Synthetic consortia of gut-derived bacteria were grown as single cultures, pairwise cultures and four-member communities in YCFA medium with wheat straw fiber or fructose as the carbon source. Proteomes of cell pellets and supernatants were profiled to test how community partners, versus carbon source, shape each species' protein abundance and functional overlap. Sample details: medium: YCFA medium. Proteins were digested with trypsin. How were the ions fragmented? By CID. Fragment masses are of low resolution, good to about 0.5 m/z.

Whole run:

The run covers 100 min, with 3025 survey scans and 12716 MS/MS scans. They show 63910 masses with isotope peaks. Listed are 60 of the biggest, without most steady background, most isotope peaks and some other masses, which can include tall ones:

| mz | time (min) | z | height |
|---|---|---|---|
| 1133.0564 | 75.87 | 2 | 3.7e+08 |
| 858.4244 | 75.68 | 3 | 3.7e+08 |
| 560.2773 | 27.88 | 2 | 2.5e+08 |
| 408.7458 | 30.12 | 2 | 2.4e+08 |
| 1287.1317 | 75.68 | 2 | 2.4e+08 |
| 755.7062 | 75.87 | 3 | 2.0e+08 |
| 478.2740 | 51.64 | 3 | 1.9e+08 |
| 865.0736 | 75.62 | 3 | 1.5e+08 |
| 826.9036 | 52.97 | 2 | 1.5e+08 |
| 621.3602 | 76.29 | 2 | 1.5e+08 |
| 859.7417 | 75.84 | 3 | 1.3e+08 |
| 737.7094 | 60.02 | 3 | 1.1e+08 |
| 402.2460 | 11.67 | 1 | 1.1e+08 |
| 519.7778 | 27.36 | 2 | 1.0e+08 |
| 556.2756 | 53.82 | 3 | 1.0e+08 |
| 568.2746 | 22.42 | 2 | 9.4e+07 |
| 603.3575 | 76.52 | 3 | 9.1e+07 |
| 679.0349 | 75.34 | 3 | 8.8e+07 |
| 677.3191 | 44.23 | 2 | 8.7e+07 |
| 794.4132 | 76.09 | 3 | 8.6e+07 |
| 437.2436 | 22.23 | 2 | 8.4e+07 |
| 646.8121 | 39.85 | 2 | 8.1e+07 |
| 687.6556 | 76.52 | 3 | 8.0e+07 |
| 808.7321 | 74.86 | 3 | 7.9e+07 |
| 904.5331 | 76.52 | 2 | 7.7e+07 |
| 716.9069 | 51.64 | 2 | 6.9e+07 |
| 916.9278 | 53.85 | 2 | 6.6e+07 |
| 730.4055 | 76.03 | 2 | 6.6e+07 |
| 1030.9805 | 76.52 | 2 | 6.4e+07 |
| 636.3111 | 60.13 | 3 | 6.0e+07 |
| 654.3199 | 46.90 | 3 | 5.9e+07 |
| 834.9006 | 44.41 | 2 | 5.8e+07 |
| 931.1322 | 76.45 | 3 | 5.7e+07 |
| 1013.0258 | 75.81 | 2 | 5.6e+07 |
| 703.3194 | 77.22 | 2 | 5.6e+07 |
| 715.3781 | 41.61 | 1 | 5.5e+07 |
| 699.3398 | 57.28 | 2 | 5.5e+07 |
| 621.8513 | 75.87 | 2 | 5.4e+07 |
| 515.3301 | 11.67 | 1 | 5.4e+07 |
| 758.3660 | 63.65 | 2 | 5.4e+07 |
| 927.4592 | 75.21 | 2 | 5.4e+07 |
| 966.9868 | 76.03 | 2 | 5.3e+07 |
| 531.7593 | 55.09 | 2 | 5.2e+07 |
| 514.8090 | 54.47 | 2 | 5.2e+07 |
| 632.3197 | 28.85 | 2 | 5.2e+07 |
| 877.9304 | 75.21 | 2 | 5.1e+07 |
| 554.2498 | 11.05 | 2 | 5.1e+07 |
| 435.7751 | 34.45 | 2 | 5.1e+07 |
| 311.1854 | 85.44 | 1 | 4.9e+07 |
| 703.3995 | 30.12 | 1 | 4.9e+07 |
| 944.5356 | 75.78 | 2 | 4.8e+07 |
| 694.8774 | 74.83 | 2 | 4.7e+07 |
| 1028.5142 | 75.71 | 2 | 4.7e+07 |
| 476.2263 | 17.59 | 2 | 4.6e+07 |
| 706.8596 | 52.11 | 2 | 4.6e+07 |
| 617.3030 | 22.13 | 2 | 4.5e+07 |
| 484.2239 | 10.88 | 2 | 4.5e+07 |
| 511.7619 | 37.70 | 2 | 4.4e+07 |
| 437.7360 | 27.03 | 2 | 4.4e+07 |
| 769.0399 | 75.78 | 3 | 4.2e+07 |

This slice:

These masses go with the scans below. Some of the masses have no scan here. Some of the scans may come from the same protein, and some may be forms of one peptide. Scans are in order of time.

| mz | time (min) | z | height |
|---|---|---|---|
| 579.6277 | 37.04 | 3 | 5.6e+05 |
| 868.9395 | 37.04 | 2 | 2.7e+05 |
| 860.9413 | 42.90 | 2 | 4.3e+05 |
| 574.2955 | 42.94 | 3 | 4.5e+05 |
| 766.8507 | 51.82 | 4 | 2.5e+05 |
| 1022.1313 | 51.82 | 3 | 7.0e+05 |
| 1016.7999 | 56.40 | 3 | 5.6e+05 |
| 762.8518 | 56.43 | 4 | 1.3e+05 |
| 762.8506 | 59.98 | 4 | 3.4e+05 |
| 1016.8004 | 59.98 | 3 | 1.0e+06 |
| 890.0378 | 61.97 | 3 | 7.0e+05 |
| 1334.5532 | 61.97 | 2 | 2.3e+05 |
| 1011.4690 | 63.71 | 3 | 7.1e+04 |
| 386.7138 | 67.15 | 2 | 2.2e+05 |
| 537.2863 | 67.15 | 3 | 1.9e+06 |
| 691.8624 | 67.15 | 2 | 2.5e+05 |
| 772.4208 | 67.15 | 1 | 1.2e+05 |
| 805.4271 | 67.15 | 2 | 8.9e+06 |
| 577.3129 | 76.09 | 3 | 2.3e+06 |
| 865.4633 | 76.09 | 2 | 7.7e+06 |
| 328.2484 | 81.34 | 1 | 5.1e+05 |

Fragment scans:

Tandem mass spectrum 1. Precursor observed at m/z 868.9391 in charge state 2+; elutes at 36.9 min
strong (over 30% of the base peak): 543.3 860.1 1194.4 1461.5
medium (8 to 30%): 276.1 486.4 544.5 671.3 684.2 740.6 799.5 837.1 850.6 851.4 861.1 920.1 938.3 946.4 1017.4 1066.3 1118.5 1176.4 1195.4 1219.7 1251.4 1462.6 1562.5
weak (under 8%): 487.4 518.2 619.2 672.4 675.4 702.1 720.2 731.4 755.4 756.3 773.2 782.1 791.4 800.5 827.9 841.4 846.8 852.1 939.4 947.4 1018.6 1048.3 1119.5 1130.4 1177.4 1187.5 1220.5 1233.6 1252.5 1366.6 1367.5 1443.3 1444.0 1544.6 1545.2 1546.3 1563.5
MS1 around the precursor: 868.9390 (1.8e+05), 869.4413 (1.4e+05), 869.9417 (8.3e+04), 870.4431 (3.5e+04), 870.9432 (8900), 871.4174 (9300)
Labelled peaks: 276.1 = y2, 486.4 = y4, 487.4 = y4 M+1, 518.2 = b5, 543.3 = y5, 544.5 = y5 M+1, 619.2 = b6, 671.3 = y6, 672.4 = y6 M+1, 684.2 = y12++, 702.1 = b7-H2O, 720.2 = b7, 740.6 = y13++, 773.2 = b8-H2O, 791.4 = b8, 799.5 = y7, 800.5 = y7 M+1, 860.1 = precursor-H2O++, 920.1 = b9-H2O, 938.3 = b9, 939.4 = b9 M+1, 946.4 = y8, 947.4 = y8 M+1, 1017.4 = y9, 1048.3 = b10-H2O, 1066.3 = b10, 1118.5 = y10, 1119.5 = y10 M+1, 1176.4 = b11-H2O, 1194.4 = b11, 1195.4 = b11 M+1, 1219.7 = y11, 1220.5 = y11 M+1, 1233.6 = b12-H2O, 1251.4 = b12, 1252.5 = b12 M+1, 1366.6 = y12, 1367.5 = y12 M+1, 1461.5 = b14, 1462.6 = b14 M+1, 1544.6 = b15-H2O, 1562.5 = b15, 1563.5 = b15 M+1
ID: ASVLM[Oxidation]TTAM[Oxidation]QQGPITR (confident)
Source protein: DUF3160 domain-containing protein (SAMN02745229_03167, A0A1M6BJ46, Butyrivibrio fibrisolvens)

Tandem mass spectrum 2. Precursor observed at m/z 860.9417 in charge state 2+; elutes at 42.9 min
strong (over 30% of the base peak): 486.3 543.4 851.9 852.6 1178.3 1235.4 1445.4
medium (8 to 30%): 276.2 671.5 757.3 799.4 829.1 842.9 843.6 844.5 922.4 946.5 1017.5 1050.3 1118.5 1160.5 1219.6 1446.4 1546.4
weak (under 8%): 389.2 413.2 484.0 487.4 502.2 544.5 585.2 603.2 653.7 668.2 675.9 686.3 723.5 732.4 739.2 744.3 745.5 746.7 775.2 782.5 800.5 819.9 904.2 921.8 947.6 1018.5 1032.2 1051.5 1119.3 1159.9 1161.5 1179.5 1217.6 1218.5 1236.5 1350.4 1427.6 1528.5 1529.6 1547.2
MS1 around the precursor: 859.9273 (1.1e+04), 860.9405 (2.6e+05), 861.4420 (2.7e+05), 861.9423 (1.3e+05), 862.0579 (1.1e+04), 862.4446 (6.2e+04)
Compared with scan 1, this peptide measures about 15.99 Da lighter. Recurring here: that scan's y4, y5, y6, y7, y8, y9, y10 and y11. Moved by the same mass: scan 1's b5 to 502.2, b6 to 603.2, b8 to 775.2, b9 to 922.4, b10 to 1050.3.
Labelled peaks: 276.2 = y2, 389.2 = y3, 486.3 = y4, 487.4 = y4 M+1, 502.2 = b5, 543.4 = y5, 544.5 = y5 M+1, 585.2 = b6-H2O, 603.2 = b6, 671.5 = y6, 675.9 = y12++, 686.3 = b7-H2O, 732.4 = y13++, 757.3 = b8-H2O, 775.2 = b8, 799.4 = y7, 800.5 = y7 M+1, 851.9 = precursor-H2O++, 904.2 = b9-H2O, 922.4 = b9, 946.5 = y8, 947.6 = y8 M+1, 1017.5 = y9, 1018.5 = y9 M+1, 1050.3 = b10, 1118.5 = y10, 1160.5 = b11-H2O, 1178.3 = b11, 1179.5 = b11 M+1, 1217.6 = b12-H2O, 1219.6 = y11, 1235.4 = b12, 1236.5 = b12 M+1, 1350.4 = y12, 1427.6 = b14-H2O, 1445.4 = b14, 1446.4 = b14 M+1, 1528.5 = b15-H2O
ID: ASVLMTTAM[Oxidation]QQGPITR (confident)
Source protein: DUF3160 domain-containing protein (SAMN02745229_03167, A0A1M6BJ46, Butyrivibrio fibrisolvens)

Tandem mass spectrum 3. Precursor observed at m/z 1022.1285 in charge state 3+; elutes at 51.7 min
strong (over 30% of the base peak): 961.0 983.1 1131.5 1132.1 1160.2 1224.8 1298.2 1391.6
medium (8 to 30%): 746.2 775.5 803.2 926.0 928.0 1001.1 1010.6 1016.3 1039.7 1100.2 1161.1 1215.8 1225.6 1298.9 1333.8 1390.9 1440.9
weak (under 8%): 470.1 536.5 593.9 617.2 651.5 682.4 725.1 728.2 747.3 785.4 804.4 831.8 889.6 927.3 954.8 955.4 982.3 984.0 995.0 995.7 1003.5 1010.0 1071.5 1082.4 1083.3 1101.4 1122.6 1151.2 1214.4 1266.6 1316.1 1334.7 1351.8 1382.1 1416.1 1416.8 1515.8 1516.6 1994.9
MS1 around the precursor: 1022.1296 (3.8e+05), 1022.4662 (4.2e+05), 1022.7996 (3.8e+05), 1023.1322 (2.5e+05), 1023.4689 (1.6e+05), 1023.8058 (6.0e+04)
Labelled peaks: 470.1 = b5, 593.9 = y12++, 617.2 = b6, 728.2 = b7-H2O, 746.2 = b7, 747.3 = b7 M+1, 775.5 = y15++, 803.2 = b8, 804.4 = b8 M+1, 831.8 = y16++, 926.0 = y18++, 928.0 = y27+++, 961.0 = y28+++, 983.1 = y19++, 1016.3 = precursor-H2O+++, 1039.7 = y20++, 1071.5 = y11, 1082.4 = b11-H2O, 1083.3 = b11-H2O M+1, 1100.2 = b11, 1101.4 = b11 M+1, 1122.6 = y22-H2O++, 1131.5 = y22++, 1160.2 = y23++, 1214.4 = b12, 1215.8 = y24-H2O++ or y24-NH3++, 1224.8 = y24++, 1266.6 = b25++, 1298.2 = y25++, 1316.1 = b26++, 1333.8 = y26++, 1351.8 = b27++, 1382.1 = y27-H2O++, 1390.9 = y27++, 1416.1 = b28++, 1440.9 = y28++, 1515.8 = b15, 1516.6 = b15 M+1
ID: ALVDAM[Oxidation]EGPSINSTITM[Oxidation]DDGGATDHVAESK (confident)
Source protein: DUF3160 domain-containing protein (SAMN02745229_03167, A0A1M6BJ46, Butyrivibrio fibrisolvens)

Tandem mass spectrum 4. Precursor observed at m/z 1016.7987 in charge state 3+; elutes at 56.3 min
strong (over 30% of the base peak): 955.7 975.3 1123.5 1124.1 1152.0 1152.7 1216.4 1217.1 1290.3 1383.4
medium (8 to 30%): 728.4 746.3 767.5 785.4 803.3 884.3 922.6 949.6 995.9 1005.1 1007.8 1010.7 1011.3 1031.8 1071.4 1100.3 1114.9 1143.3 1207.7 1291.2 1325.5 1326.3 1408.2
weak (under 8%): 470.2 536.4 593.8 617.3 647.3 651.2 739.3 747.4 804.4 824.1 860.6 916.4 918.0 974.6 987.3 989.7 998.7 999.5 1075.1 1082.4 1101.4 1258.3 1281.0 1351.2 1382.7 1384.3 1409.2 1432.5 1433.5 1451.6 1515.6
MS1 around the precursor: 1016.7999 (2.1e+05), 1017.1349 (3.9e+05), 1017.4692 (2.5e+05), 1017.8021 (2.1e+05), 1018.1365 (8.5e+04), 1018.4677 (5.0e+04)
Relative to scan 3, this peptide measures about 15.99 Da lighter. Shared peaks include that scan's b5, b6, b7, b8, b11, y11 and y12++. Moved by the same mass, divided by the ion's charge: that scan's b28++ to 1408.2, y15++ to 767.5, y16++ to 824.1, y18++ to 918.0, y19++ to 975.3.
Labelled peaks: 470.2 = b5, 593.8 = y12++, 617.3 = b6, 728.4 = b7-H2O, 746.3 = b7, 747.4 = b7 M+1, 767.5 = y15++, 785.4 = y7, 803.3 = b8, 804.4 = b8 M+1, 824.1 = y16++, 884.3 = y26+++, 918.0 = y18++, 955.7 = y28+++, 975.3 = y19++, 987.3 = b10, 1031.8 = y20++, 1071.4 = y11, 1075.1 = y21++, 1100.3 = b11, 1101.4 = b11 M+1, 1114.9 = y22-NH3++ or y22-H2O++, 1123.5 = y22++, 1152.0 = y23++, 1207.7 = y24-H2O++, 1216.4 = y24++, 1281.0 = y25-H2O++, 1290.3 = y25++, 1325.5 = y26++, 1383.4 = y27++, 1408.2 = b28++, 1451.6 = b29++
ID: ALVDAM[Oxidation]EGPSINSTITMDDGGATDHVAESK (confident)
Source protein: DUF3160 domain-containing protein (SAMN02745229_03167, A0A1M6BJ46, Butyrivibrio fibrisolvens)

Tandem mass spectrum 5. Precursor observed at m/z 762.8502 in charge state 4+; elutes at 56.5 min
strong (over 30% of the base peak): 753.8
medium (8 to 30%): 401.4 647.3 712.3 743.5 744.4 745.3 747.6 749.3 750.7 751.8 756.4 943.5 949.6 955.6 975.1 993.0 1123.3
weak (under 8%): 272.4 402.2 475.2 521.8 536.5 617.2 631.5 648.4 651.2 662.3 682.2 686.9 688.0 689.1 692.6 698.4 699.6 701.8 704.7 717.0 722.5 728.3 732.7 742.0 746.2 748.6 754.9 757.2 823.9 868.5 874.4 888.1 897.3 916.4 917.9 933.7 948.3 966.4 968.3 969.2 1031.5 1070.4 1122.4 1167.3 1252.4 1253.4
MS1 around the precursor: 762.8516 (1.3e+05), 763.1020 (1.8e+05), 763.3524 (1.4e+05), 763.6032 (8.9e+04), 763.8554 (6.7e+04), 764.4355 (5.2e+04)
The same neutral mass as scan 4, at another charge and at about the same time. Recurring here: scan 4's b6, y16++, y18++, y19++, y20++ and y28+++.
Labelled peaks: 617.2 = b6, 728.3 = b7-H2O, 743.5 = y22-H2O+++, 749.3 = b15-H2O++ or y22+++, 823.9 = y16++, 917.9 = y18++, 949.6 = y28-H2O+++, 955.6 = y28+++, 975.1 = y19++, 1031.5 = y20++, 1123.3 = y22++ or b23-H2O++
ID: ALVDAM[Oxidation]EGPSINSTITMDDGGATDHVAESK (probable)
Source protein: DUF3160 domain-containing protein (SAMN02745229_03167, A0A1M6BJ46, Butyrivibrio fibrisolvens)

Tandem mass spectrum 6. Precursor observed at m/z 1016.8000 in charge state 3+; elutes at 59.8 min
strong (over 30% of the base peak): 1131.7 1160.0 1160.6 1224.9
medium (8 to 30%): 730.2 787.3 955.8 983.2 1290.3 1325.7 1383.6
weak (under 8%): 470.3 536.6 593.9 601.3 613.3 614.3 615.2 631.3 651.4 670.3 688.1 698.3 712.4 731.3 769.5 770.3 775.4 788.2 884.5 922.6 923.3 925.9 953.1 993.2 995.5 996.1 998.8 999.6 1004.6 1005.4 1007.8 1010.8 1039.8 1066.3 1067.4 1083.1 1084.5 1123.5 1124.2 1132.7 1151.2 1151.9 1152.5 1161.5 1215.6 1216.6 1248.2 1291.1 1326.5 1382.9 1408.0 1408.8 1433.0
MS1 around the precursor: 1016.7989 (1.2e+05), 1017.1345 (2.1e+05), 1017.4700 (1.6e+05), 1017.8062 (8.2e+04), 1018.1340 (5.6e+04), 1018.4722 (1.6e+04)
Same precursor as scan 4, but 3 min later. A modification may sit on another residue here, which would move the fragments between the two sites. Recurring here: that scan's b28++, y25++, y26++, y27++ and y28+++.
Labelled peaks: 601.3 = b6, 712.4 = b7-H2O, 730.2 = b7, 731.3 = b7 M+1, 775.4 = y15++, 787.3 = b8, 788.2 = b8 M+1, 925.9 = y18++, 955.8 = y28+++, 983.2 = y19++, 1010.8 = precursor-H2O+++, 1084.5 = b11, 1131.7 = y22++, 1160.0 = y23++, 1215.6 = y24-H2O++, 1224.9 = y24++, 1290.3 = y25++, 1325.7 = y26++, 1383.6 = y27++, 1408.0 = b28++
ID: ALVDAMEGPSINSTITM[Oxidation]DDGGATDHVAESK (confident)
Source protein: DUF3160 domain-containing protein (SAMN02745229_03167, A0A1M6BJ46, Butyrivibrio fibrisolvens)

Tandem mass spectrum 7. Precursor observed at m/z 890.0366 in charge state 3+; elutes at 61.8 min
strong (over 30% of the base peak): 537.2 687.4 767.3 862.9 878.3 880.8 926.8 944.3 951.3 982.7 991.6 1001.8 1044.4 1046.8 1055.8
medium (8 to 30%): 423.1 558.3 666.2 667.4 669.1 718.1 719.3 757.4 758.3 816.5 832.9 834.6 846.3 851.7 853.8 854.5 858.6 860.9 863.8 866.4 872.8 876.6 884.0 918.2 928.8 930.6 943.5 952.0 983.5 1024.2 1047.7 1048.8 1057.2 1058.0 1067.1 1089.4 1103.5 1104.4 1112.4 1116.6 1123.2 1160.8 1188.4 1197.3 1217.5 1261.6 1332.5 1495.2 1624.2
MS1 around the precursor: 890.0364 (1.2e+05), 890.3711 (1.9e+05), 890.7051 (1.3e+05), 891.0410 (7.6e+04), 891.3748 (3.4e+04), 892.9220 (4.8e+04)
Labelled peaks: 423.1 = y3, 537.2 = y4, 558.3 = b5, 666.2 = y5, 687.4 = b6, 767.3 = y6, 816.5 = b7, 834.6 = y13++, 853.8 = y14-H2O++, 860.9 = b15-H2O++, 862.9 = y14++, 884.0 = precursor-H2O+++, 926.8 = y15++, 944.3 = b8, 951.3 = b16++, 983.5 = b9-H2O, 991.6 = y16++, 1001.8 = b17++, 1044.4 = y8, 1055.8 = y17++, 1103.5 = y18-H2O++, 1112.4 = y18++, 1116.6 = b10, 1217.5 = b11, 1261.6 = b21++, 1332.5 = b12
ID: AMELLEEQGDTDYENYTENM[Oxidation]EK (confident)
Source protein: DUF3160 domain-containing protein (SAMN02745229_03167, A0A1M6BJ46, Butyrivibrio fibrisolvens)

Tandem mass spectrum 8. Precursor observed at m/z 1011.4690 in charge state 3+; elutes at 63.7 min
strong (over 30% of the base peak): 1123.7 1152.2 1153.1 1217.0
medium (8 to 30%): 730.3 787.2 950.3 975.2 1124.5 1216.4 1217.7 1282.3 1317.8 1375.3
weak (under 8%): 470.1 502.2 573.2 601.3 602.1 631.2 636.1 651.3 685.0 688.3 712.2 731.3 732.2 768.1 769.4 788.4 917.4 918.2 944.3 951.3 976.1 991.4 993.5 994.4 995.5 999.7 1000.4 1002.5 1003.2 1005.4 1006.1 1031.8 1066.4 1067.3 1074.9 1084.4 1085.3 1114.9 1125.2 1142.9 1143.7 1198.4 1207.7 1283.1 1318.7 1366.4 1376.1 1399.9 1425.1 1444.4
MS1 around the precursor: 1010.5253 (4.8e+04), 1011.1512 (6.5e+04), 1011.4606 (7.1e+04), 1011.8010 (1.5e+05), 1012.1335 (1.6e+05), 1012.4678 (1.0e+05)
Compared with scan 5, the neutral mass is about 15.99 Da lighter. Recurring here: that scan's y19++. Moved by the same mass, divided by the ion's charge: scan 5's b6 to 601.3, y28+++ to 950.3.
Labelled peaks: 601.3 = b6, 602.1 = b6 M+1, 712.2 = b7-H2O, 730.3 = b7, 731.3 = b7 M+1, 769.4 = b8-H2O, 787.2 = b8, 788.4 = b8 M+1, 950.3 = y28+++, 975.2 = y19++, 1074.9 = y21++, 1084.4 = b11, 1085.3 = b11 M+1, 1123.7 = y22++, 1142.9 = y23-H2O++, 1152.2 = y23++, 1217.0 = y24++, 1282.3 = y25++, 1317.8 = y26++, 1375.3 = y27++
ID: ALVDAMEGPSINSTITMDDGGATDHVAESK (probable)
Source protein: DUF3160 domain-containing protein (SAMN02745229_03167, A0A1M6BJ46, Butyrivibrio fibrisolvens)

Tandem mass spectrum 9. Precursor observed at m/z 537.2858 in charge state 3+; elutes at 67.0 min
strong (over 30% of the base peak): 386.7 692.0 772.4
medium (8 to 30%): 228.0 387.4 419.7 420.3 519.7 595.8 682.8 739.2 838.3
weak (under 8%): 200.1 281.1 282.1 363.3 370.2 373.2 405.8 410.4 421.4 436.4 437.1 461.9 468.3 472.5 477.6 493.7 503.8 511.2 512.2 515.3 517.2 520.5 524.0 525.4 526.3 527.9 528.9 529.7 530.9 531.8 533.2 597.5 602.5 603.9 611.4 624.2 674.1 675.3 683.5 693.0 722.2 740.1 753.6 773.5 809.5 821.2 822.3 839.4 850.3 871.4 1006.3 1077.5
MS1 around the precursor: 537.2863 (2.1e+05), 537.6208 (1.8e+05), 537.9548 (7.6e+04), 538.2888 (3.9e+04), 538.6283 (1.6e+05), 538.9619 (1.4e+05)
Labelled peaks: 200.1 = a2, 228.0 = b2, 386.7 = y8++, 419.7 = b8++, 436.4 = y9++, 468.3 = b9++, 503.8 = b10++, 595.8 = b12++, 682.8 = y14-H2O++, 692.0 = y14++, 722.2 = b7-NH3, 739.2 = b7, 740.1 = b7 M+1, 772.4 = y8, 773.5 = y8 M+1, 821.2 = b8-NH3, 822.3 = b8-NH3 M+1, 838.3 = b8, 839.4 = b8 M+1, 1077.5 = b11
ID: NLPDALDVPAALGSEK (confident)
Source protein: DUF3160 domain-containing protein (SAMN02745229_03167, A0A1M6BJ46, Butyrivibrio fibrisolvens)

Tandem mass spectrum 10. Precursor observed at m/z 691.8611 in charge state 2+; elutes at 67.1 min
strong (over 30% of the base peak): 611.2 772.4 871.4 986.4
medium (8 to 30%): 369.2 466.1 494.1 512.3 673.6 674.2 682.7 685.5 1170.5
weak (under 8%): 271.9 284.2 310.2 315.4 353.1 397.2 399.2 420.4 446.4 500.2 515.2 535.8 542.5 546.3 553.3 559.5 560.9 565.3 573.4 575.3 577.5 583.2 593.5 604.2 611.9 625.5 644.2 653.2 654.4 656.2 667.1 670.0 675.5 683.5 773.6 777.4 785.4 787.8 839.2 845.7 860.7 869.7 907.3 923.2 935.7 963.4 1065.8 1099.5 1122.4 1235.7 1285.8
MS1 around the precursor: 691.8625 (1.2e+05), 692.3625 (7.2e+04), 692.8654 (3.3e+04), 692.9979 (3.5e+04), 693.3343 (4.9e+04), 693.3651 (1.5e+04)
Against scan 9, this peptide measures about 227.13 Da lighter. The two peak together, so the shorter may have broken off the longer in the ion source. Shared peaks include that scan's y8. Moved by the same mass: that scan's b7 to 512.3 (b5 here), b8 to 611.2 (b6 here).
Labelled peaks: 369.2 = a4, 397.2 = b4, 494.1 = b5-H2O, 512.3 = b5, 515.2 = y5-H2O, 583.2 = a6, 604.2 = y6, 611.2 = b6, 682.7 = precursor-H2O++, 772.4 = y8, 871.4 = y9, 963.4 = b10, 986.4 = y10, 1099.5 = y11, 1170.5 = y12
ID: PDALDVPAALGSEK (confident)
Source protein: DUF3160 domain-containing protein (SAMN02745229_03167, A0A1M6BJ46, Butyrivibrio fibrisolvens)

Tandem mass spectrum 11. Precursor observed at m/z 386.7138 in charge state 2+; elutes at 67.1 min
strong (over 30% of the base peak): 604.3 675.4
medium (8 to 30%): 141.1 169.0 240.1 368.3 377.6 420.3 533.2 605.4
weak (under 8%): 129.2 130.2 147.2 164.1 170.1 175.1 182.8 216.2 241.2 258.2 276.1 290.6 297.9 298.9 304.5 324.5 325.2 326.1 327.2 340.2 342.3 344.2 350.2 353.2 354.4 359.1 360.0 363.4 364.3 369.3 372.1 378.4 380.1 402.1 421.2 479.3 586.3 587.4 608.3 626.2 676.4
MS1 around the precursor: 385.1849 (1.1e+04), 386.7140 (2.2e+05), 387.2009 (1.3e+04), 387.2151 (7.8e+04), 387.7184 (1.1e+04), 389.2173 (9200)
Labelled peaks: 129.2 = y1-H2O, 141.1 = a2, 147.2 = y1, 169.0 = b2, 240.1 = b3, 325.2 = a4, 353.2 = b4, 377.6 = precursor-H2O++, 420.3 = y4, 421.2 = y4 M+1, 479.3 = b6-H2O, 533.2 = y5, 604.3 = y6, 605.4 = y6 M+1, 608.3 = b7-H2O, 626.2 = b7, 675.4 = y7, 676.4 = y7 M+1
ID: PAALGSEK (confident)
Source protein: DUF3160 domain-containing protein (SAMN02745229_03167, A0A1M6BJ46, Butyrivibrio fibrisolvens)

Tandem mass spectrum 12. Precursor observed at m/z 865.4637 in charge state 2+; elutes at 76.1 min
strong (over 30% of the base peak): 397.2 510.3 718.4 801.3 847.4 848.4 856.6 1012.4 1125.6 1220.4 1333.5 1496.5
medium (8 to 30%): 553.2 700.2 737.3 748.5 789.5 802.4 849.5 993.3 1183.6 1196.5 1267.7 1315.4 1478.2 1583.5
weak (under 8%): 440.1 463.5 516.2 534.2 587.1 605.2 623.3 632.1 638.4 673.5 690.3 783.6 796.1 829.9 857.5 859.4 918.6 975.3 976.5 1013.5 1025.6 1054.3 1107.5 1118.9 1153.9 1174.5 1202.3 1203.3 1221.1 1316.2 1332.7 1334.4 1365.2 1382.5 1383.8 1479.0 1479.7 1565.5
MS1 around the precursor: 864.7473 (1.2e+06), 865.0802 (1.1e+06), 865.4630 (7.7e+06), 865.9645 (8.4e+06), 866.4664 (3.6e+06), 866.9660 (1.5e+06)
Labelled peaks: 397.2 = y3, 510.3 = y4, 516.2 = b5-H2O, 534.2 = b5, 587.1 = b6-H2O, 623.3 = y5, 690.3 = a7, 700.2 = b7-H2O, 718.4 = b7, 737.3 = y6, 748.5 = y13++, 856.6 = precursor-H2O++, 975.3 = b9-H2O, 993.3 = b9, 1012.4 = y8, 1013.5 = y8 M+1, 1125.6 = y9, 1196.5 = y10, 1220.4 = b11, 1267.7 = y11, 1333.5 = b12, 1334.4 = b12 M+1, 1382.5 = y12, 1479.7 = b13-NH3, 1496.5 = b13, 1583.5 = b14
ID: FSLDAAIFQNLIYSK (confident)
Source protein: DUF3160 domain-containing protein (SAMN02745229_03167, A0A1M6BJ46, Butyrivibrio fibrisolvens)

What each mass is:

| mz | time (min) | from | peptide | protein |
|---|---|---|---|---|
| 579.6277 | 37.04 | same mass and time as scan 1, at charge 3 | ASVLM[Oxidation]TTAM[Oxidation]QQGPITR | DUF3160 domain-containing protein (A0A1M6BJ46) |
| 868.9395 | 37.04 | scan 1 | ASVLM[Oxidation]TTAM[Oxidation]QQGPITR | DUF3160 domain-containing protein (A0A1M6BJ46) |
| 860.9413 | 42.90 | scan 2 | ASVLMTTAM[Oxidation]QQGPITR | DUF3160 domain-containing protein (A0A1M6BJ46) |
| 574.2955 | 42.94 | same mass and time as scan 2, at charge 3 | ASVLMTTAM[Oxidation]QQGPITR | DUF3160 domain-containing protein (A0A1M6BJ46) |
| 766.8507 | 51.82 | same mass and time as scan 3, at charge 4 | ALVDAM[Oxidation]EGPSINSTITM[Oxidation]DDGGATDHVAESK | DUF3160 domain-containing protein (A0A1M6BJ46) |
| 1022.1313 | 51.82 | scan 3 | ALVDAM[Oxidation]EGPSINSTITM[Oxidation]DDGGATDHVAESK | DUF3160 domain-containing protein (A0A1M6BJ46) |
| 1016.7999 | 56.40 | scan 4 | ALVDAM[Oxidation]EGPSINSTITMDDGGATDHVAESK | DUF3160 domain-containing protein (A0A1M6BJ46) |
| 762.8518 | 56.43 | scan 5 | ALVDAM[Oxidation]EGPSINSTITMDDGGATDHVAESK | DUF3160 domain-containing protein (A0A1M6BJ46) |
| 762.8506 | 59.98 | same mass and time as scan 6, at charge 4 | ALVDAMEGPSINSTITM[Oxidation]DDGGATDHVAESK | DUF3160 domain-containing protein (A0A1M6BJ46) |
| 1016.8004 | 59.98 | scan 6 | ALVDAMEGPSINSTITM[Oxidation]DDGGATDHVAESK | DUF3160 domain-containing protein (A0A1M6BJ46) |
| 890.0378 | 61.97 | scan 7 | AMELLEEQGDTDYENYTENM[Oxidation]EK | DUF3160 domain-containing protein (A0A1M6BJ46) |
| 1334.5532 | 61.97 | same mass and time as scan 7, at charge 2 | AMELLEEQGDTDYENYTENM[Oxidation]EK | DUF3160 domain-containing protein (A0A1M6BJ46) |
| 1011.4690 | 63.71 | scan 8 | ALVDAMEGPSINSTITMDDGGATDHVAESK | DUF3160 domain-containing protein (A0A1M6BJ46) |
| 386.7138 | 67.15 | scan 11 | PAALGSEK | DUF3160 domain-containing protein (A0A1M6BJ46) |
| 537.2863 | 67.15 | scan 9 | NLPDALDVPAALGSEK | DUF3160 domain-containing protein (A0A1M6BJ46) |
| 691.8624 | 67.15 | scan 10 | PDALDVPAALGSEK | DUF3160 domain-containing protein (A0A1M6BJ46) |
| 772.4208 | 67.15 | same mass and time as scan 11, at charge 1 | PAALGSEK | DUF3160 domain-containing protein (A0A1M6BJ46) |
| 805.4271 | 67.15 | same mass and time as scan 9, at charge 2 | NLPDALDVPAALGSEK | DUF3160 domain-containing protein (A0A1M6BJ46) |
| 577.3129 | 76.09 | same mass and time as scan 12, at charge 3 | FSLDAAIFQNLIYSK | DUF3160 domain-containing protein (A0A1M6BJ46) |
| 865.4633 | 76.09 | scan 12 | FSLDAAIFQNLIYSK | DUF3160 domain-containing protein (A0A1M6BJ46) |
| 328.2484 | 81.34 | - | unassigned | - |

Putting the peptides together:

- Scans 1, 2, 3, 4, 5, 6, 7, 8, 9, 10, 11 and 12: 7 peptides of DUF3160 domain-containing protein (SAMN02745229_03167, A0A1M6BJ46, Butyrivibrio fibrisolvens). These scans cover residues 307-322, 374-403, 412-426 and 437-474 of its 757 residues.